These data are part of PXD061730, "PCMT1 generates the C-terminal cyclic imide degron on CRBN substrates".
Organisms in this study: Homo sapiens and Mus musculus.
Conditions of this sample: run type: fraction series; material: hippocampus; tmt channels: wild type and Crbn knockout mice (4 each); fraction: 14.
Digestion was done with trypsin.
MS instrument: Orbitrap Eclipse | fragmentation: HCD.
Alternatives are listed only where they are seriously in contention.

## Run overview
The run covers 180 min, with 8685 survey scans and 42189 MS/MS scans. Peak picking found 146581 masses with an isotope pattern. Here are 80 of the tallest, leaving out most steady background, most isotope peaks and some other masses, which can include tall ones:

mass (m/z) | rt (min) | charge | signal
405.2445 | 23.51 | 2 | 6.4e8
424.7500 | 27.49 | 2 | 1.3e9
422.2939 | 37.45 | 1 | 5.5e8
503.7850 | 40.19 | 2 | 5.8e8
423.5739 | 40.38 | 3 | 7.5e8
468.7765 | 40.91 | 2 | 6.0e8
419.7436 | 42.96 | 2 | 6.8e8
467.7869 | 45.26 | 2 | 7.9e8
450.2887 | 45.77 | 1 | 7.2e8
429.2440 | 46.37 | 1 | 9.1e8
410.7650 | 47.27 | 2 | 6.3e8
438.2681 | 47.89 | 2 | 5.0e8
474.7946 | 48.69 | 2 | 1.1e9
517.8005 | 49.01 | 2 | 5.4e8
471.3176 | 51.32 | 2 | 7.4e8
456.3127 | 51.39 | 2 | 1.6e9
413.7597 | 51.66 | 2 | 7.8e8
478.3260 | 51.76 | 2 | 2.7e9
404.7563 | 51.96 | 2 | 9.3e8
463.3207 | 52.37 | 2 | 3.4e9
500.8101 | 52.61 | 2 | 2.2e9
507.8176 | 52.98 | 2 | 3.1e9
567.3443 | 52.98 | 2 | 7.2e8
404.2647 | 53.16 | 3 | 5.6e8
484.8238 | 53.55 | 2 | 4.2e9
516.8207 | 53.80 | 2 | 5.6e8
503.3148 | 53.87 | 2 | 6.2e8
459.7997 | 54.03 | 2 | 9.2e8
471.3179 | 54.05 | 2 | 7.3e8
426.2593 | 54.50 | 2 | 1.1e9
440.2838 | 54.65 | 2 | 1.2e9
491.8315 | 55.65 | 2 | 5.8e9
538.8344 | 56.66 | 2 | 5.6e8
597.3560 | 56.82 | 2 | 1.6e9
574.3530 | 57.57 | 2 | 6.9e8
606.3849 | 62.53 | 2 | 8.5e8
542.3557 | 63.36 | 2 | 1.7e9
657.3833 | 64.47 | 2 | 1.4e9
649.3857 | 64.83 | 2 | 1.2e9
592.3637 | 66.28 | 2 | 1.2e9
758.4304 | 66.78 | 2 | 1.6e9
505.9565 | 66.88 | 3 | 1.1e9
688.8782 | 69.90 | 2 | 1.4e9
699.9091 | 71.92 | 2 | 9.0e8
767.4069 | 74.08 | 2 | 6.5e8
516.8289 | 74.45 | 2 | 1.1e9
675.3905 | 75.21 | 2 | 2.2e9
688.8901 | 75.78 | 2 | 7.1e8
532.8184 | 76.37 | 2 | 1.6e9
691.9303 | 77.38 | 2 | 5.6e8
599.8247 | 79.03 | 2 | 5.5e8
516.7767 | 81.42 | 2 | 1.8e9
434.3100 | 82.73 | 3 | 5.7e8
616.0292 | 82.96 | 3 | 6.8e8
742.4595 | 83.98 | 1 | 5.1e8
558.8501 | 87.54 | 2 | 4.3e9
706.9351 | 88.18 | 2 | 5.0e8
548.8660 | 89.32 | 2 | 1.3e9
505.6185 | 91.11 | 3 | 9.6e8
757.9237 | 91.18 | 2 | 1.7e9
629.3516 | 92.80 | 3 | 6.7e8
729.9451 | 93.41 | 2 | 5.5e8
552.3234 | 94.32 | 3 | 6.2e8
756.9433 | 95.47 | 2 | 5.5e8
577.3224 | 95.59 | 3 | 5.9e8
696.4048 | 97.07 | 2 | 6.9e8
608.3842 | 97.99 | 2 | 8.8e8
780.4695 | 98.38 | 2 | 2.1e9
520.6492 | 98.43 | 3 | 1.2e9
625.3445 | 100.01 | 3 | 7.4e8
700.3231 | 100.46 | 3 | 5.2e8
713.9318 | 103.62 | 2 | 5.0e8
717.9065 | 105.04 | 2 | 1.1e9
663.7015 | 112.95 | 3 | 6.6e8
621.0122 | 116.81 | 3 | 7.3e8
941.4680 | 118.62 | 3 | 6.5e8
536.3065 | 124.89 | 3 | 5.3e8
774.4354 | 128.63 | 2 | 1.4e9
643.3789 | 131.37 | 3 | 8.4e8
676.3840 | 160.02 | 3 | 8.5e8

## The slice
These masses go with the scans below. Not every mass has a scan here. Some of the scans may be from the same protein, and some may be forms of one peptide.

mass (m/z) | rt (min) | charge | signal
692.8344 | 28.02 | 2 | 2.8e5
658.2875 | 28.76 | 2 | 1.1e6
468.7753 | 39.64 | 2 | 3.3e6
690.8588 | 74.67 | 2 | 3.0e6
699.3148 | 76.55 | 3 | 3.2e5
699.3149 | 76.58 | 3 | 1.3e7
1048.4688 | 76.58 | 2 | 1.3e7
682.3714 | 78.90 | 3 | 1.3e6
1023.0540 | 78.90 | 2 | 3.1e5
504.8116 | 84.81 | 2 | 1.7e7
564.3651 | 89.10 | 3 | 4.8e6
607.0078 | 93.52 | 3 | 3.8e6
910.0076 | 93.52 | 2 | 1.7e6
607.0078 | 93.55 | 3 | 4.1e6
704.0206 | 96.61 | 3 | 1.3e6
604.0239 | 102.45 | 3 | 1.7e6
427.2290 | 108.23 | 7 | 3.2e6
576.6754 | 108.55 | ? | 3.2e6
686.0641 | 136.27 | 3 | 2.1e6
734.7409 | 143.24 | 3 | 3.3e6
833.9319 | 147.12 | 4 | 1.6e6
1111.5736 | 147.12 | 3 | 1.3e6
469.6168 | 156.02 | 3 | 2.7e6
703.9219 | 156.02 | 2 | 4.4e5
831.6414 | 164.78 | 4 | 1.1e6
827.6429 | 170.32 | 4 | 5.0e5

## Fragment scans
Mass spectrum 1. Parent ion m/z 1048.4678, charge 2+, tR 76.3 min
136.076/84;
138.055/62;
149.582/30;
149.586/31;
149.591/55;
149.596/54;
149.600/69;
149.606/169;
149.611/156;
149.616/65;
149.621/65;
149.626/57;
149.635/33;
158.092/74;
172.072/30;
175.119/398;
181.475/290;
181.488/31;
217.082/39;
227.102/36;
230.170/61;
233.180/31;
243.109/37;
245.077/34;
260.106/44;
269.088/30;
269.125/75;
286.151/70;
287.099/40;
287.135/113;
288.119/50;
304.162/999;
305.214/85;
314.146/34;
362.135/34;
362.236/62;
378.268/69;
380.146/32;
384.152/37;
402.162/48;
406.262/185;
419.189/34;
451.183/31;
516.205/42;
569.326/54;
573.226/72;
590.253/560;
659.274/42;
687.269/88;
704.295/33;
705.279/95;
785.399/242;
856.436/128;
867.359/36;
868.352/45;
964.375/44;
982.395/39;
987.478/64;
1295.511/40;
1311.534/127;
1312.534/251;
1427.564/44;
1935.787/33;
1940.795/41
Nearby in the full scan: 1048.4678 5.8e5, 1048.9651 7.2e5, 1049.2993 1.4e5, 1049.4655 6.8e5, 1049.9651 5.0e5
Peak assignments:
- y1, 175.119
- y2, 304.162
- y3, 419.189
- y5, 590.253
- y6, 704.295
- y7, 867.359
- y11, 1311.534
- b1, 406.262
- b2, 569.326
- b4, 785.399
- b5, 856.436
- b6, 987.478
- y1-NH3, 158.092
- y2-H2O, 286.151
- y2-NH3, 287.135
- y3-NH3, 402.162
- y4-NH3, 516.205
- y5-NH3, 573.226
- y6-NH3, 687.269
- y8-NH3, 964.375
- y12-NH3^2, 705.279
- a1, 378.268
- int NG, 172.072
- int TD, 217.082
- int QN, 243.109
- int DE, 245.077
- int MQ, 260.106
- int GND, 287.099
- int TDA, 288.119
- int YTD-H2O, 362.135
- int YTD, 380.146
- int YTDA, 451.183
- Y immonium, 136.076
- tag ion, 305.214
Leading candidate: (tmtpro)-TYTDAMQNYNGNDER
Confidence: 99%
From: Tetraspanin-7 (Tspan7, Q62283)

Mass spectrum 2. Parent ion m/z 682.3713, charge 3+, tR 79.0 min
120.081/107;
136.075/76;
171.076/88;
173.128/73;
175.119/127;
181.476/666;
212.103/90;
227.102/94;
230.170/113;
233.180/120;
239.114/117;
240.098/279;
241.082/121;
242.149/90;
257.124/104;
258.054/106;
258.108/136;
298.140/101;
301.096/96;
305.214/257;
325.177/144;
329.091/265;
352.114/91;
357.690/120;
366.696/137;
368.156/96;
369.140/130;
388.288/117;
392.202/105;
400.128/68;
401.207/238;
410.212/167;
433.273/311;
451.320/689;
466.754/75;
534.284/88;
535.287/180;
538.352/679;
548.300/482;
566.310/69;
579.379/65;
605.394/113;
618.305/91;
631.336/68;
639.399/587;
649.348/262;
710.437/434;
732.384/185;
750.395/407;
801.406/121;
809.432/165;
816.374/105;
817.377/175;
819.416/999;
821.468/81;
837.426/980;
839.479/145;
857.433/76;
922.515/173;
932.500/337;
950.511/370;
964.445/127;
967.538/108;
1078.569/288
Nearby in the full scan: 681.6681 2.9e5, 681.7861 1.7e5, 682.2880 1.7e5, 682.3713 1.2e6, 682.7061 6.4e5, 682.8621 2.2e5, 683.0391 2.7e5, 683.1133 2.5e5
Peak assignments:
- y1, 451.320
- y2, 538.352
- y3, 639.399
- y4, 710.437
- y5, 839.479
- y6, 967.538
- b1, 433.273
- b2, 548.300
- b3, 649.348
- b4, 750.395
- b5, 837.426
- b6, 950.511
- b7, 1078.569
- y5-H2O, 821.468
- b3-H2O, 631.336
- b4-H2O, 732.384
- b5-H2O, 819.416
- b6-H2O, 932.500
- a5, 809.432
- a6, 922.515
- int QE-H2O, 240.098
- int IQ, 242.149
- int QQ, 257.124
- int QE, 258.108
- tag ion, 305.214
Leading candidate: (tmtpro)-QDTTSIQQEATSK(tmtpro)
Confidence: 99%
From: CMP-sialic acid transporter (Slc35a1, Q61420)

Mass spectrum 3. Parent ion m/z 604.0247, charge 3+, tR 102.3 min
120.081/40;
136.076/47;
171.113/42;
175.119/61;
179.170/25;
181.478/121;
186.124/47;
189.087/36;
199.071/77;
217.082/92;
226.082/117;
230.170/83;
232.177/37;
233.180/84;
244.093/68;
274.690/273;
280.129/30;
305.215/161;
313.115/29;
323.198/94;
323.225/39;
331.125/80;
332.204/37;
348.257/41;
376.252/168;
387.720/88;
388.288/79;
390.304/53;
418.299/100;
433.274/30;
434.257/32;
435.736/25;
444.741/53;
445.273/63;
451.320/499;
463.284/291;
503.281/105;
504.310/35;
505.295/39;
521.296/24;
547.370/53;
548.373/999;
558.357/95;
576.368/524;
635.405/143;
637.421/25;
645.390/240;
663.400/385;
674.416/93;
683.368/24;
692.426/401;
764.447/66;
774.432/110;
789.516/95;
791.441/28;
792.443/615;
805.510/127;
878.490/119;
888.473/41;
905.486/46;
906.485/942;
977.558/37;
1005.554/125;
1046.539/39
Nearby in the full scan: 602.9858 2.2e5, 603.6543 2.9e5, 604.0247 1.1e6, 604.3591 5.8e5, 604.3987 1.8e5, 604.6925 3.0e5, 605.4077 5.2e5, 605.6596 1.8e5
Peak assignments:
- y1, 451.320
- y2, 548.373
- y2^2, 274.690
- y3, 635.405
- y4, 692.426
- y5, 805.510
- b1, 376.252
- b2, 463.284
- b3, 576.368
- b4, 663.400
- b5, 792.443
- b6, 906.485
- b7, 1005.554
- y4-H2O, 674.416
- b2-H2O, 445.273
- b3-H2O, 558.357
- b4-H2O, 645.390
- b5-H2O, 774.432
- b6-H2O, 888.473
- a1, 348.257
- a5, 764.447
- a6, 878.490
- a7, 977.558
- int LG, 171.113
- int SE-CO, 189.087
- int SE-H2O, 199.071
- int SE, 217.082
- int EN-H2O, 226.082
- int EN, 244.093
- int SEN-H2O, 313.115
- int SEN, 331.125
- tag ion, 305.215
Leading candidate: (tmtpro)-ASLSENVLGSPK(tmtpro)
Confidence: 99%
From: CMP-sialic acid transporter (Slc35a1, Q61420)

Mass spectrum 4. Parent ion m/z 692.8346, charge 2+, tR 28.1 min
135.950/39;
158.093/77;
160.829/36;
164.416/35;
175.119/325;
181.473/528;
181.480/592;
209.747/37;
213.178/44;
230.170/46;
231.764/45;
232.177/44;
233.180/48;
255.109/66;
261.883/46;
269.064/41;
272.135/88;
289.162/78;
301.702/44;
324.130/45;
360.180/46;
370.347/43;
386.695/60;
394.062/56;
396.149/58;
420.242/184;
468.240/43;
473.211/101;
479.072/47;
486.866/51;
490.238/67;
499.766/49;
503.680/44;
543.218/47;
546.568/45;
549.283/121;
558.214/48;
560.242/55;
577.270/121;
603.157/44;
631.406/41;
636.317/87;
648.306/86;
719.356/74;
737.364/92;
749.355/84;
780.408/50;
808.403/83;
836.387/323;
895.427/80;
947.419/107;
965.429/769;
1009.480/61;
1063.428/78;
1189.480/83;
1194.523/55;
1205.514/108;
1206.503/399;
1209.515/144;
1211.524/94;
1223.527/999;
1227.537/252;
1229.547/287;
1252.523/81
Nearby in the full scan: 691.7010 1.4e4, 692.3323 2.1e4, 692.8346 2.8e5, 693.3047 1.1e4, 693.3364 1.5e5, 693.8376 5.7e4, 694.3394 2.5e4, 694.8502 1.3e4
Peak assignments:
- y1, 175.119
- y2, 289.162
- y4, 490.238
- y5, 577.270
- y6, 648.306
- y7, 749.355
- y8, 836.387
- y9, 965.429
- b1, 420.242
- b2, 549.283
- b3, 636.317
- b4, 737.364
- b5, 808.403
- b6, 895.427
- b7, 1009.480
- y1-NH3, 158.093
- y2-NH3, 272.135
- y4-NH3, 473.211
- y5-NH3, 560.242
- y9-H2O, 947.419
- b4-H2O, 719.356
- a5, 780.408
Leading candidate: (tmtpro)-DESTASNSNR
Confidence: 99%
From: Isoform 4 of Protein Aster-B (Gramd1b, Q80TI0-4) (or a close relative)

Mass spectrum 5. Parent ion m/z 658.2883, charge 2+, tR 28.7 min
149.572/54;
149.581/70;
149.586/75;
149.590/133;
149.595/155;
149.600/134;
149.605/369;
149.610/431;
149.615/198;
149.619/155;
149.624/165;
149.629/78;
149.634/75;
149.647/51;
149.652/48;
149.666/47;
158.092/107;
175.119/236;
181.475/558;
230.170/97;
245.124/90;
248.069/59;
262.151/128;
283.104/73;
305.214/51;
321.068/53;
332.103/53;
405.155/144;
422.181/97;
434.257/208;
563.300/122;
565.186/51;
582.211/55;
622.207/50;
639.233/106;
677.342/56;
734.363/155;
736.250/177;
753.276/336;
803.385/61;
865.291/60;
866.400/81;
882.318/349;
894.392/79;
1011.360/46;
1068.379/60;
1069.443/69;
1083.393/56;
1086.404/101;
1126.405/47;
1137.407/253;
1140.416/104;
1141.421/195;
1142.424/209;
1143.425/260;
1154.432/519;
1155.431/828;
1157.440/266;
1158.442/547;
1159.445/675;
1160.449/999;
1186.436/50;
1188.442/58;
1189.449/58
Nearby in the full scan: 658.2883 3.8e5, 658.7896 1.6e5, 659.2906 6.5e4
Peak assignments:
- y1, 175.119
- y2, 262.151
- y3, 422.181
- y4, 582.211
- y5, 639.233
- y6, 753.276
- y7, 882.318
- b1, 434.257
- b2, 563.300
- b3, 677.342
- b4, 734.363
- b5, 894.392
- y1-NH3, 158.092
- y2-NH3, 245.124
- y3-NH3, 405.155
- y4-NH3, 565.186
- y5-NH3, 622.207
- y6-NH3, 736.250
- y7-NH3, 865.291
- a5, 866.400
- int NGC(cam), 332.103
- tag ion, 305.214
Leading candidate: (tmtpro)-EENGC(cam)C(cam)SR
Confidence: 99%
From: N-alpha-acetyltransferase 38, NatC auxiliary subunit (Naa38, Q9D2U5)

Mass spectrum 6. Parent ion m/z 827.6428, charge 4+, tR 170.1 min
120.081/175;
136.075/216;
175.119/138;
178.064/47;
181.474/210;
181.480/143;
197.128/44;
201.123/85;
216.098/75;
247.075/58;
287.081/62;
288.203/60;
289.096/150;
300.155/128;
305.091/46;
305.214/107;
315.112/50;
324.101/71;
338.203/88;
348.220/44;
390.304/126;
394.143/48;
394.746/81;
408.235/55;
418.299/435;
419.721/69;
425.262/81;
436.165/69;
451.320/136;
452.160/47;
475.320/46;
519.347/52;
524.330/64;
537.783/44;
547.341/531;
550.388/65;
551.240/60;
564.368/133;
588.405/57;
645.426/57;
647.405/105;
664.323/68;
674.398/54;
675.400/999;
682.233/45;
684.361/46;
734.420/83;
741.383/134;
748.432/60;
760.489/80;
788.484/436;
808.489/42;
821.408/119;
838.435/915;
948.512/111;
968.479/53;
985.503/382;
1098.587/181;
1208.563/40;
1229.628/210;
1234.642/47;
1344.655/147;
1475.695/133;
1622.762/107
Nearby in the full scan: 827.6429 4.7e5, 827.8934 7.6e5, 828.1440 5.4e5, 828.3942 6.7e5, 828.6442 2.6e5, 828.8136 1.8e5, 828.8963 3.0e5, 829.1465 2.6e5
Peak assignments:
- y1, 175.119
- y2, 288.203
- y3, 425.262
- y4, 524.330
- y5, 684.361
- y6, 741.383
- y7, 838.435
- y7^2, 419.721
- y8, 985.503
- y9, 1098.587
- y10, 1229.628
- y11, 1344.655
- y12, 1475.695
- y13, 1622.762
- b1, 418.299
- b2, 547.341
- b3, 675.400
- b4, 788.484
- b5, 948.512
- b9, 1234.642
- y3-NH3, 408.235
- y7-NH3, 821.408
- y8-NH3, 968.479
- y11-NH3^2, 664.323
- a1, 390.304
- a2, 519.347
- a3, 647.405
- a4, 760.489
- int SGA, 216.098
- int MD, 247.075
- int C(cam)SG-H2O, 287.081
- int C(cam)Q, 289.096
- int C(cam)SG, 305.091
- int PGC(cam), 315.112
- int YC(cam), 324.101
- int FMD, 394.143
- int C(cam)QF, 436.165
- int YC(cam)Q, 452.160
- int PGC(cam)VH, 551.240
- F immonium, 120.081
- Y immonium, 136.075
- tag ion, 305.214
Leading candidate: (tmtpro)-IEQLC(cam)SGAAYC(cam)QFMDMLFPGC(cam)VHLR
Confidence: 99%
From: Microtubule-associated protein RP/EB family member 3 (Mapre3, Q6PER3)

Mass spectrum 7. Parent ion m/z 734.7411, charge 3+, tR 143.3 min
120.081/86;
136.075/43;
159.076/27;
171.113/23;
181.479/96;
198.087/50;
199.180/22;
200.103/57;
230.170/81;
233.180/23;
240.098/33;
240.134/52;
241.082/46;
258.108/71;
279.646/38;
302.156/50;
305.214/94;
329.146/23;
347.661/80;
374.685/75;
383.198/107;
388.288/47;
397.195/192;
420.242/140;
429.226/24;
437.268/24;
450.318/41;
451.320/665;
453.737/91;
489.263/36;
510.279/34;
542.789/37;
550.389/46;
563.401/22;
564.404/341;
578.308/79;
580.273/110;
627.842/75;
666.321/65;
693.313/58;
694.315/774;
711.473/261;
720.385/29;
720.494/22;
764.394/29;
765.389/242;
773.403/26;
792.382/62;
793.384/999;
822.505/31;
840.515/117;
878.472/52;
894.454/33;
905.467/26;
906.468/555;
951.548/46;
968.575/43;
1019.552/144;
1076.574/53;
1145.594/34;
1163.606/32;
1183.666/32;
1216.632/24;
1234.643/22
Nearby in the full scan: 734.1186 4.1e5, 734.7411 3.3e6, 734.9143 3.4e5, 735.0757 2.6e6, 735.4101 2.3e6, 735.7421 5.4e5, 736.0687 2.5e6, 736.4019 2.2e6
Peak assignments:
- y1, 451.320
- y2, 564.404
- y3, 711.473
- y4, 840.515
- y5, 968.575
- y8, 1183.666
- b1, 420.242
- b2, 580.273
- b3, 694.315
- b4, 793.384
- b5, 906.468
- b6, 1019.552
- b7, 1076.574
- b8, 1163.606
- b9, 1234.643
- y4-H2O, 822.505
- y5-NH3, 951.548
- b8-H2O, 1145.594
- b9-H2O, 1216.632
- a3, 666.321
- a4, 765.389
- a5, 878.472
- int SA, 159.076
- int LG, 171.113
- int AQ, 200.103
- int QE-H2O, 240.098
- int QE, 258.108
- int AQE, 329.146
- F immonium, 120.081
- tag ion, 305.214
Leading candidate: (tmtpro)-DC(cam)NVILGSAQEFLK(tmtpro)
Confidence: 99%
From: N-alpha-acetyltransferase 38, NatC auxiliary subunit (Naa38, Q9D2U5)

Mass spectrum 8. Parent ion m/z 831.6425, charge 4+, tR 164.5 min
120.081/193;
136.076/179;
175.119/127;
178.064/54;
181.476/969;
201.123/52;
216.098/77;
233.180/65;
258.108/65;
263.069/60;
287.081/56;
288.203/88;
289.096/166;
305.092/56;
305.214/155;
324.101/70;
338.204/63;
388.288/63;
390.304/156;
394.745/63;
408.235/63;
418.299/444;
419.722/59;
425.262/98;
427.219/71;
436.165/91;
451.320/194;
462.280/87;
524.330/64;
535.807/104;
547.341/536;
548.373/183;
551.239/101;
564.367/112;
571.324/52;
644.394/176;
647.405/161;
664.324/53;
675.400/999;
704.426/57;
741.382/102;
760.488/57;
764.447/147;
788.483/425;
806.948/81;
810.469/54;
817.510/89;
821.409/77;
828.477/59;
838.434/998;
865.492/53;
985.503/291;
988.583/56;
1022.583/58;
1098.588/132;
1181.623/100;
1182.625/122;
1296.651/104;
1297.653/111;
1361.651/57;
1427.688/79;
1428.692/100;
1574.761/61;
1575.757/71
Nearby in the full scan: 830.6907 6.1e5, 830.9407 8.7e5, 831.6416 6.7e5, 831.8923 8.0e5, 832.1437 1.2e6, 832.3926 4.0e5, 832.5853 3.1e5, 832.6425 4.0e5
Relative to scan 6, this peptide measures about 16.00 Da heavier. The peaks in common include scan 6's y2, y3, y4, y6, y7, y7^2, y8 and y9.
Peak assignments:
- y1, 175.119
- y2, 288.203
- y3, 425.262
- y4, 524.330
- y6, 741.382
- y7, 838.434
- y7^2, 419.722
- y8, 985.503
- y9, 1098.588
- b1, 418.299
- b2, 547.341
- b3, 675.400
- b4, 788.483
- y3-NH3, 408.235
- y7-NH3, 821.409
- y11-NH3^2, 664.324
- y12-CH4SO, 1427.688
- y13-CH4SO, 1574.761
- a1, 390.304
- a3, 647.405
- a4, 760.488
- int SGA, 216.098
- int EQ, 258.108
- int M(ox)D, 263.069
- int C(cam)SG-H2O, 287.081
- int C(cam)Q, 289.096
- int C(cam)SG, 305.092
- int YC(cam), 324.101
- int C(cam)QF, 436.165
- int PGC(cam)VH, 551.239
- F immonium, 120.081
- Y immonium, 136.076
- tag ion, 305.214
- y12-CH4SO isotope, 1428.692
- y13-CH4SO isotope, 1575.757
Leading candidate: (tmtpro)-IEQLC(cam)SGAAYC(cam)QFM(ox)DMLFPGC(cam)VHLR
Confidence: 55%
Could also be: (tmtpro)-IEQLC(cam)SGAAYC(cam)QFMDM(ox)LFPGC(cam)VHLR (confidence 40%)
From: Microtubule-associated protein RP/EB family member 3 (Mapre3, Q6PER3)

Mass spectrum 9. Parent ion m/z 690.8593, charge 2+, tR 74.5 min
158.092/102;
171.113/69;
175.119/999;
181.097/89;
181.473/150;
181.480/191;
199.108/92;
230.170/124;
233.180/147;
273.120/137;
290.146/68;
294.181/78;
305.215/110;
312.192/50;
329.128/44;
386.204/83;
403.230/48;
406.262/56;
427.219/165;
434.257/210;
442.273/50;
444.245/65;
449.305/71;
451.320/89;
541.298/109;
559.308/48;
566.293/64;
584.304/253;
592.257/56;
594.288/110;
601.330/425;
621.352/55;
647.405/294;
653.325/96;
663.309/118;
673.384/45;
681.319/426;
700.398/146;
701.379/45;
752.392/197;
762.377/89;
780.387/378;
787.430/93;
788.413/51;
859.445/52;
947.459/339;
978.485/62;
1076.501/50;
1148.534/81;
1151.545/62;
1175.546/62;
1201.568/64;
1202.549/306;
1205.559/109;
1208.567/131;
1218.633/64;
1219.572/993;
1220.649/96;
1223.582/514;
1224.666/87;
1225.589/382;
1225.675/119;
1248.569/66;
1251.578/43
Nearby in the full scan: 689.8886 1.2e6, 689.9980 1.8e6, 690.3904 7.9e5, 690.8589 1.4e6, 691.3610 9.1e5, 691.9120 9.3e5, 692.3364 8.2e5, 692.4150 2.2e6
Peak assignments:
- y1, 175.119
- y2, 290.146
- y3, 403.230
- y5, 601.330
- y6, 700.398
- y7, 787.430
- y8, 947.459
- b1, 434.257
- b2, 594.288
- b3, 681.319
- b4, 780.387
- b6, 978.485
- y1-NH3, 158.092
- y2-NH3, 273.120
- y3-NH3, 386.204
- y5-NH3, 584.304
- b3-H2O, 663.309
- b4-H2O, 762.377
- a1, 406.262
- a2, 566.293
- a3, 653.325
- a4, 752.392
- int PT-CO, 171.113
- int PT-H2O, 181.097
- int PT, 199.108
- int PTL-H2O, 294.181
- int PTL, 312.192
- int PTLD, 427.219
- tag ion, 305.215
Leading candidate: (tmtpro)-EC(cam)SVPTLDR
Confidence: 99%
From: Complement factor H (Cfh, P06909)

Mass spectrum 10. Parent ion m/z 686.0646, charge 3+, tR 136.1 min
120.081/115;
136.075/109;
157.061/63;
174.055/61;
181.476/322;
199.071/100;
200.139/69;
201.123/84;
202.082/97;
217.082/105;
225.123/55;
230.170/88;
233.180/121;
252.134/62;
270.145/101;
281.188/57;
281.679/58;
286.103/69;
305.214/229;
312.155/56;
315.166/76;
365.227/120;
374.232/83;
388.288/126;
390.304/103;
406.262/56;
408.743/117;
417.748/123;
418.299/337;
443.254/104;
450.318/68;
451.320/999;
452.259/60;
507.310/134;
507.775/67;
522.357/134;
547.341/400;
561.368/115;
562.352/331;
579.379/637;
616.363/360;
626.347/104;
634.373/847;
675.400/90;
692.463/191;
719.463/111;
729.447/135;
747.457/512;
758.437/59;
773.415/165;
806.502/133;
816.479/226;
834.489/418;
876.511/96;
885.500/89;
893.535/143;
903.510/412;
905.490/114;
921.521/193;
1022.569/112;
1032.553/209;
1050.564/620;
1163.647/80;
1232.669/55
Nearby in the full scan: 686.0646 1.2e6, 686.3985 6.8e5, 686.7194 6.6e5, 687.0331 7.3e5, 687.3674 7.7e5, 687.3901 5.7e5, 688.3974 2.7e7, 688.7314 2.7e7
Peak assignments:
- y1, 451.320
- y2, 579.379
- y3, 692.463
- y4, 806.502
- y5, 893.535
- b1, 418.299
- b2, 547.341
- b3, 634.373
- b4, 747.457
- b5, 834.489
- b6, 921.521
- b7, 1050.564
- b8, 1163.647
- y2-H2O, 561.368
- y2-NH3, 562.352
- y2-NH3^2, 281.679
- y5-NH3, 876.511
- b3-H2O, 616.363
- b4-H2O, 729.447
- b5-H2O, 816.479
- b6-H2O, 903.510
- b7-H2O, 1032.553
- b9-H2O, 1232.669
- a1, 390.304
- a4, 719.463
- a7, 1022.569
- int ES-H2O, 199.071
- int SL, 201.123
- int SN, 202.082
- int ES, 217.082
- int LSN, 315.166
- tag ion, 305.214
Leading candidate: (tmtpro)-IESLSSQ(deam)LSNLQK(tmtpro)
Confidence: 99%
From: Lamin-B1 (Lmnb1, P14733)

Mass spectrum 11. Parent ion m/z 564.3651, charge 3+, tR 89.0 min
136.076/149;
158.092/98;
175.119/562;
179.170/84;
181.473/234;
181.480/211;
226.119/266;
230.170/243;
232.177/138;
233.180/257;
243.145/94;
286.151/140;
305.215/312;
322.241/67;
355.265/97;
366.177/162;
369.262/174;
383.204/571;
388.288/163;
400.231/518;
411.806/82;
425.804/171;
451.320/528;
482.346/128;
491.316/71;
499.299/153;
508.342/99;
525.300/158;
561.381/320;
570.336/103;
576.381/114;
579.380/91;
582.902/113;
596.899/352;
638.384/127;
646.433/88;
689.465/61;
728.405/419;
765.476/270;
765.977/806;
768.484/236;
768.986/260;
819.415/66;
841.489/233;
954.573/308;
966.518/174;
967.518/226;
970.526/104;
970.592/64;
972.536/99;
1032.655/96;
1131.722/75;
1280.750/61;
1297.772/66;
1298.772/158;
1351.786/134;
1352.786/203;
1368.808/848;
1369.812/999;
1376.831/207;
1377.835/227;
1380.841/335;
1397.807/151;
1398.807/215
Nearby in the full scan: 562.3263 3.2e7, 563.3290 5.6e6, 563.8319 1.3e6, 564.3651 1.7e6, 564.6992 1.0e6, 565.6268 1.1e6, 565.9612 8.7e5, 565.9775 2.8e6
Peak assignments:
- y1, 175.119
- y3, 400.231
- y4, 499.299
- y5, 570.336
- y7, 728.405
- y8, 841.489
- y9, 954.573
- b1^2, 369.262
- b2^2, 425.804
- b3^2, 482.346
- b5^2, 561.381
- b6^2, 596.899
- b7^2, 646.433
- y1-NH3, 158.092
- y2-NH3, 286.151
- y3-NH3, 383.204
- tag ion, 305.215
Leading candidate: (tmtpro)-K(tmtpro)LIGTAVPQR
Confidence: 99%
From: Microtubule-associated protein RP/EB family member 3 (Mapre3, Q6PER3)

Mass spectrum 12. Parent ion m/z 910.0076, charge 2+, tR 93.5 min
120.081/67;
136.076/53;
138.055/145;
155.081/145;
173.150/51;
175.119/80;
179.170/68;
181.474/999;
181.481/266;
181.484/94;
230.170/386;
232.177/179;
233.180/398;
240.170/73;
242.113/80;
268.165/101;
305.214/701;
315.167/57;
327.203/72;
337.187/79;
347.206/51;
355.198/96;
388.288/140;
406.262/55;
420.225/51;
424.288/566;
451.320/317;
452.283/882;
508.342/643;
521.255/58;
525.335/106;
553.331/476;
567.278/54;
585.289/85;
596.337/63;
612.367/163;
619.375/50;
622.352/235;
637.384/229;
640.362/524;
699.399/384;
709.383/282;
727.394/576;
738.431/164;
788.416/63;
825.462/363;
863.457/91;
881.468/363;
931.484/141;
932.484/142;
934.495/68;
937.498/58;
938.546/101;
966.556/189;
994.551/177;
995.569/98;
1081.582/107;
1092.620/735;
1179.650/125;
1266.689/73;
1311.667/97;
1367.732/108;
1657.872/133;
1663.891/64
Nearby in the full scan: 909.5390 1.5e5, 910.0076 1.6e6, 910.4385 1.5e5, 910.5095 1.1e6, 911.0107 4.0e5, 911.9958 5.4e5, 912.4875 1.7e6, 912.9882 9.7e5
Peak assignments:
- y1, 451.320
- y2, 508.342
- y3, 637.384
- y4, 738.431
- y5, 825.462
- y6, 938.546
- y7, 995.569
- y8, 1092.620
- y9, 1179.650
- y10, 1266.689
- y11, 1367.732
- b1, 452.283
- b2, 553.331
- b3, 640.362
- b4, 727.394
- b6, 881.468
- b7, 994.551
- b8, 1081.582
- b10, 1311.667
- y3-H2O, 619.375
- b3-H2O, 622.352
- b4-H2O, 709.383
- b6-H2O, 863.457
- a1, 424.288
- a2, 525.335
- a3, 612.367
- a4, 699.399
- a7, 966.556
- int PG, 155.081
- int SPG, 242.113
- int PGL, 268.165
- int SPGL, 355.198
- int PGLSTE, 585.289
- F immonium, 120.081
- tag ion, 305.214
Leading candidate: (tmtpro)-FTSSPGLSTEGK(tmtpro)
Confidence: 99%
From: a variant or close relative of Peripheral plasma membrane protein CASK (Cask, O70589)

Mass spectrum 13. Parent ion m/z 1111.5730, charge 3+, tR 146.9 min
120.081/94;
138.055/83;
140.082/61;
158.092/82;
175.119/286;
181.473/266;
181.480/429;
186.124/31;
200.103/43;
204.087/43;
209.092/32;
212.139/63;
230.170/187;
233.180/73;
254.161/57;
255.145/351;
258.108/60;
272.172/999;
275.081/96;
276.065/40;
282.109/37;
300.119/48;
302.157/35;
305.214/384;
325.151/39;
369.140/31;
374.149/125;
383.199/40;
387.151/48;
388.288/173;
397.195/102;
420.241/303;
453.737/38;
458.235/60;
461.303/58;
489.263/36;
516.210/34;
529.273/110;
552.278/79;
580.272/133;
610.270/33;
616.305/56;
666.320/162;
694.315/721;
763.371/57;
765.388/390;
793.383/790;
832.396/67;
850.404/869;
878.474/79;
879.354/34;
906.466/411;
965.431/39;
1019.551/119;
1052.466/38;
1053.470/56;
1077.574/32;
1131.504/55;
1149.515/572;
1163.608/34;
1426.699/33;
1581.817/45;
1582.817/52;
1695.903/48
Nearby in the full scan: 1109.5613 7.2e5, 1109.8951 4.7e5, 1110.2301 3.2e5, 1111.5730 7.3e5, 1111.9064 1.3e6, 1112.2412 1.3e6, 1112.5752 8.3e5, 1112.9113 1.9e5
Compared with scan 7, the neutral mass is about 1130.50 Da heavier. Recurring here: that scan's b1, b2, b3, b4, b5, b6 and b8. Shifted by that mass: that scan's y1 to 1581.817 (y12 here).
Peak assignments:
- y1, 175.119
- y2, 272.172
- y4, 458.235
- y5, 529.273
- y6, 616.305
- y7, 763.371
- y8, 850.404
- y9, 965.431
- y10, 1052.466
- y11, 1149.515
- y12, 1581.817
- b1, 420.241
- b2, 580.272
- b3, 694.315
- b4, 793.383
- b5, 906.466
- b6, 1019.551
- b8, 1163.608
- y1-NH3, 158.092
- y2-H2O, 254.161
- y2-NH3, 255.145
- y3-H2O, 383.199
- y8-H2O, 832.396
- y11-H2O, 1131.504
- a2, 552.278
- a3, 666.320
- a4, 765.388
- a5, 878.474
- int AQ, 200.103
- int QE, 258.108
- int C(cam)N, 275.081
- int PSD-H2O, 282.109
- int PSD, 300.119
- int C(cam)NV, 374.149
- int PSDS, 387.151
- F immonium, 120.081
- tag ion, 305.214
- y12 isotope, 1582.817
Leading candidate: (tmtpro)-DC(cam)NVILGSAQEFLK(tmtpro)PSDSFSAGEPR
Confidence: 99%
From: N-alpha-acetyltransferase 38, NatC auxiliary subunit (Naa38, Q9D2U5)

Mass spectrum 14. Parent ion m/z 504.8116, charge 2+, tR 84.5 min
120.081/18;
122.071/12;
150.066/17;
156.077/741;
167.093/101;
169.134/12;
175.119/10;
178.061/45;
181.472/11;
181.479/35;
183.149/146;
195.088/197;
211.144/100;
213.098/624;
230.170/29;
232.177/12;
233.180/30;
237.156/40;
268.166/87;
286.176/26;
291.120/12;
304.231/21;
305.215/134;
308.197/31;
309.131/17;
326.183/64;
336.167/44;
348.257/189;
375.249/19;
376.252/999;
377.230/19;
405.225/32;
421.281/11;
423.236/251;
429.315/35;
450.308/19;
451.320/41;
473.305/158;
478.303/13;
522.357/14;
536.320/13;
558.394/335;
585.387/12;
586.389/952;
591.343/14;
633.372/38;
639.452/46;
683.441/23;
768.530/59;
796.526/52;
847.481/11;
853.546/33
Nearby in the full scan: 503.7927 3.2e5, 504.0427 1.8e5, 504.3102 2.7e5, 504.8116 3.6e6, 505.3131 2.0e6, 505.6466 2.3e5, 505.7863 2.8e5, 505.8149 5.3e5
Peak assignments:
- y1, 156.077
- y2, 213.098
- y3, 326.183
- y4, 423.236
- y5, 536.320
- y6, 633.372
- b1, 376.252
- b2, 473.305
- b3, 586.389
- b4, 683.441
- b5, 796.526
- b6, 853.546
- y2-H2O, 195.088
- y4-H2O, 405.225
- a1, 348.257
- a3, 558.394
- a5, 768.530
- int PL-CO, 183.149
- int PL, 211.144
- int PLG, 268.166
- int PLP, 308.197
- int PLPL, 421.281
- int PLPLG, 478.303
- tag ion, 305.215
Leading candidate: (tmtpro)-APLPLGH
Confidence: 99%
From: Leukotriene A-4 hydrolase (Lta4h, P24527) (or a close relative)

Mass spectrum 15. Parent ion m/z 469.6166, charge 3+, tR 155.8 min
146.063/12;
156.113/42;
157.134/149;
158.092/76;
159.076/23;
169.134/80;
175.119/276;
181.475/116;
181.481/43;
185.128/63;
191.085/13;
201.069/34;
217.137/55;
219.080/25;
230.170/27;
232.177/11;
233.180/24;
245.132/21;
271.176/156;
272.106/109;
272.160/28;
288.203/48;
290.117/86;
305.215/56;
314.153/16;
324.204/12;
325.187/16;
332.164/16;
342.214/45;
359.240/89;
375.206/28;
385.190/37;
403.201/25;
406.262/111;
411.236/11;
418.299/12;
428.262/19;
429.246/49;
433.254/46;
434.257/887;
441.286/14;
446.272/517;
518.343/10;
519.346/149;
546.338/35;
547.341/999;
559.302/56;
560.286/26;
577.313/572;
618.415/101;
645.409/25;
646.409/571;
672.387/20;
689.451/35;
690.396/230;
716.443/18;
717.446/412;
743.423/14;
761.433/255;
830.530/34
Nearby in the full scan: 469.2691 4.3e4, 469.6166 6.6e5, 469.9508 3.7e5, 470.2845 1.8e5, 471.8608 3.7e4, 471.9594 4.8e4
Peak assignments:
- y1, 175.119
- y2, 288.203
- y3, 359.240
- y4, 446.272
- y5, 577.313
- y6, 690.396
- y7, 761.433
- b1, 434.257
- b2, 547.341
- b3, 646.409
- b4, 717.446
- b5, 830.530
- y1-NH3, 158.092
- y2-NH3, 271.176
- y3-NH3, 342.214
- y4-H2O, 428.262
- y4-NH3, 429.246
- y5-H2O, 559.302
- y5-NH3, 560.286
- y6-H2O, 672.387
- y7-H2O, 743.423
- a1, 406.262
- a2, 519.346
- a3, 618.415
- a4, 689.451
- int AL-CO, 157.134
- int SA, 159.076
- int AL, 185.128
- int MS-CO, 191.085
- int MS-H2O, 201.069
- int LM-CO, 217.137
- int MS, 219.080
- int LM, 245.132
- int MSA-H2O, 272.106
- int SAI, 272.160
- int MSA, 290.117
- int LMS-H2O, 314.153
- int LMS, 332.164
- int ALMS, 403.201
- tag ion, 305.215
Leading candidate: (tmtpro)-ELVALMSAIR
Confidence: 99%
From: Leukotriene A-4 hydrolase (Lta4h, P24527)

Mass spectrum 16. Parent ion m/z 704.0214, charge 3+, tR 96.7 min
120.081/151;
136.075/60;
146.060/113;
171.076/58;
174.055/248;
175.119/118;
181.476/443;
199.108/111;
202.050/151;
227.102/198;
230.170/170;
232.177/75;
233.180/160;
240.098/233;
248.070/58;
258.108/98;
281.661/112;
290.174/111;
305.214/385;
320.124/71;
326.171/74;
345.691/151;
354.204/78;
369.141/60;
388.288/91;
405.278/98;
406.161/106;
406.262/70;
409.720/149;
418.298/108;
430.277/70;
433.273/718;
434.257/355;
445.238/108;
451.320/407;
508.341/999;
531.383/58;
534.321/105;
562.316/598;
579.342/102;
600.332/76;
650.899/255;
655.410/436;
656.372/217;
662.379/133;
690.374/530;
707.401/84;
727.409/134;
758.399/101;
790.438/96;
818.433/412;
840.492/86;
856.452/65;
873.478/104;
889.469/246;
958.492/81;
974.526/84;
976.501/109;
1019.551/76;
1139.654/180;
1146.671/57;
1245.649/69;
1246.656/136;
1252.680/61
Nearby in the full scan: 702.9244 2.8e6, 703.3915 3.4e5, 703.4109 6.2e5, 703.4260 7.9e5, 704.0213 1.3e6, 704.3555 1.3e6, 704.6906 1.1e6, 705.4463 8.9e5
Peak assignments:
- y1, 451.320
- y2, 508.341
- y3, 655.410
- y4, 873.478
- y5, 974.526
- b1, 433.273
- b2, 562.316
- b3, 690.374
- b4, 818.433
- b5, 889.469
- b6, 976.501
- y4-NH3, 856.452
- b6-H2O, 958.492
- a1, 405.278
- a2, 534.321
- a3, 662.379
- a4, 790.438
- int EQ-H2O, 240.098
- int SC(cam), 248.070
- int EQ, 258.108
- int TW(diox), 320.124
- F immonium, 120.081
- tag ion, 305.214
Leading candidate: (tmtpro)-QEQQASC(cam)TW(diox)FGK(tmtpro)
Confidence: 90%
From: Peripheral plasma membrane protein CASK (Cask, O70589)

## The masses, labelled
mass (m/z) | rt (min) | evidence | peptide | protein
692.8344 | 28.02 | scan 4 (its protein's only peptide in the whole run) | (tmtpro)-DESTASNSNR | Gramd1b (or a close relative) (rests on one peptide)
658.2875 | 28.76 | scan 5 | (tmtpro)-EENGC(cam)C(cam)SR | Naa38
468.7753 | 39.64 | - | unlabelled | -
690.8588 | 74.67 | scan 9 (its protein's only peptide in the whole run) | (tmtpro)-EC(cam)SVPTLDR | Cfh (rests on one peptide)
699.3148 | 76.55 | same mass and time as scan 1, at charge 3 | (tmtpro)-TYTDAMQNYNGNDER | Tspan7
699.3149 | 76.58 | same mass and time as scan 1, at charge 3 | (tmtpro)-TYTDAMQNYNGNDER | Tspan7
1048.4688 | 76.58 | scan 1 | (tmtpro)-TYTDAMQNYNGNDER | Tspan7
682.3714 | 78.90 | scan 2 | (tmtpro)-QDTTSIQQEATSK(tmtpro) | Slc35a1
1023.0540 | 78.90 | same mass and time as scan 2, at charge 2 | (tmtpro)-QDTTSIQQEATSK(tmtpro) | Slc35a1
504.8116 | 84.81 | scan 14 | (tmtpro)-APLPLGH | Lta4h (or a close relative)
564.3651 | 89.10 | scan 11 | (tmtpro)-K(tmtpro)LIGTAVPQR | Mapre3
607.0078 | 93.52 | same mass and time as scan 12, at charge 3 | (tmtpro)-FTSSPGLSTEGK(tmtpro) | a variant or close relative of Cask
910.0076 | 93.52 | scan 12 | (tmtpro)-FTSSPGLSTEGK(tmtpro) | a variant or close relative of Cask
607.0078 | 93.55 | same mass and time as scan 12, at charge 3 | (tmtpro)-FTSSPGLSTEGK(tmtpro) | a variant or close relative of Cask
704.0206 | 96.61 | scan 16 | (tmtpro)-QEQQASC(cam)TW(diox)FGK(tmtpro) | Cask
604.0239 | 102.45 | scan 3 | (tmtpro)-ASLSENVLGSPK(tmtpro) | Slc35a1
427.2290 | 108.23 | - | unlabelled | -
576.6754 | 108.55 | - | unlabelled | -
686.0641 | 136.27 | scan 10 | (tmtpro)-IESLSSQ(deam)LSNLQK(tmtpro) | Lmnb1
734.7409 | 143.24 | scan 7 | (tmtpro)-DC(cam)NVILGSAQEFLK(tmtpro) | Naa38
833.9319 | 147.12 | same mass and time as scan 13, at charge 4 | (tmtpro)-DC(cam)NVILGSAQEFLK(tmtpro)PSDSFSAGEPR | Naa38
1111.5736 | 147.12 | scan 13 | (tmtpro)-DC(cam)NVILGSAQEFLK(tmtpro)PSDSFSAGEPR | Naa38
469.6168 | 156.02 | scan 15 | (tmtpro)-ELVALMSAIR | Lta4h
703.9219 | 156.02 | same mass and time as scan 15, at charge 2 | (tmtpro)-ELVALMSAIR | Lta4h
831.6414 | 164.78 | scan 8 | (tmtpro)-IEQLC(cam)SGAAYC(cam)QFM(ox)DMLFPGC(cam)VHLR (site uncertain) | Mapre3
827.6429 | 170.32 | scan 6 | (tmtpro)-IEQLC(cam)SGAAYC(cam)QFMDMLFPGC(cam)VHLR | Mapre3

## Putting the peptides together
- Scans 2 and 3: 2 peptides of CMP-sialic acid transporter (Slc35a1, Q61420). These scans cover residues 75-86 and 318-330 of its 336 residues.
- Scans 5, 7 and 13: 3 peptides of N-alpha-acetyltransferase 38, NatC auxiliary subunit (Naa38, Q9D2U5). These scans cover residues 12-19 and 73-97 of its 125 residues.
- Scans 6, 8 and 11: 2 peptides of Microtubule-associated protein RP/EB family member 3 (Mapre3, Q6PER3). These scans cover residues 35-59 and 151-160 of its 281 residues.
- Scans 12 and 16: 2 peptides of Peripheral plasma membrane protein CASK (Cask, O70589) or of its close relatives.
- Scans 14 and 15: 2 peptides of Leukotriene A-4 hydrolase (Lta4h, P24527). These scans cover residues 166-175 and 511-517 of its 611 residues. 1 of the peptides could also come from a close relative.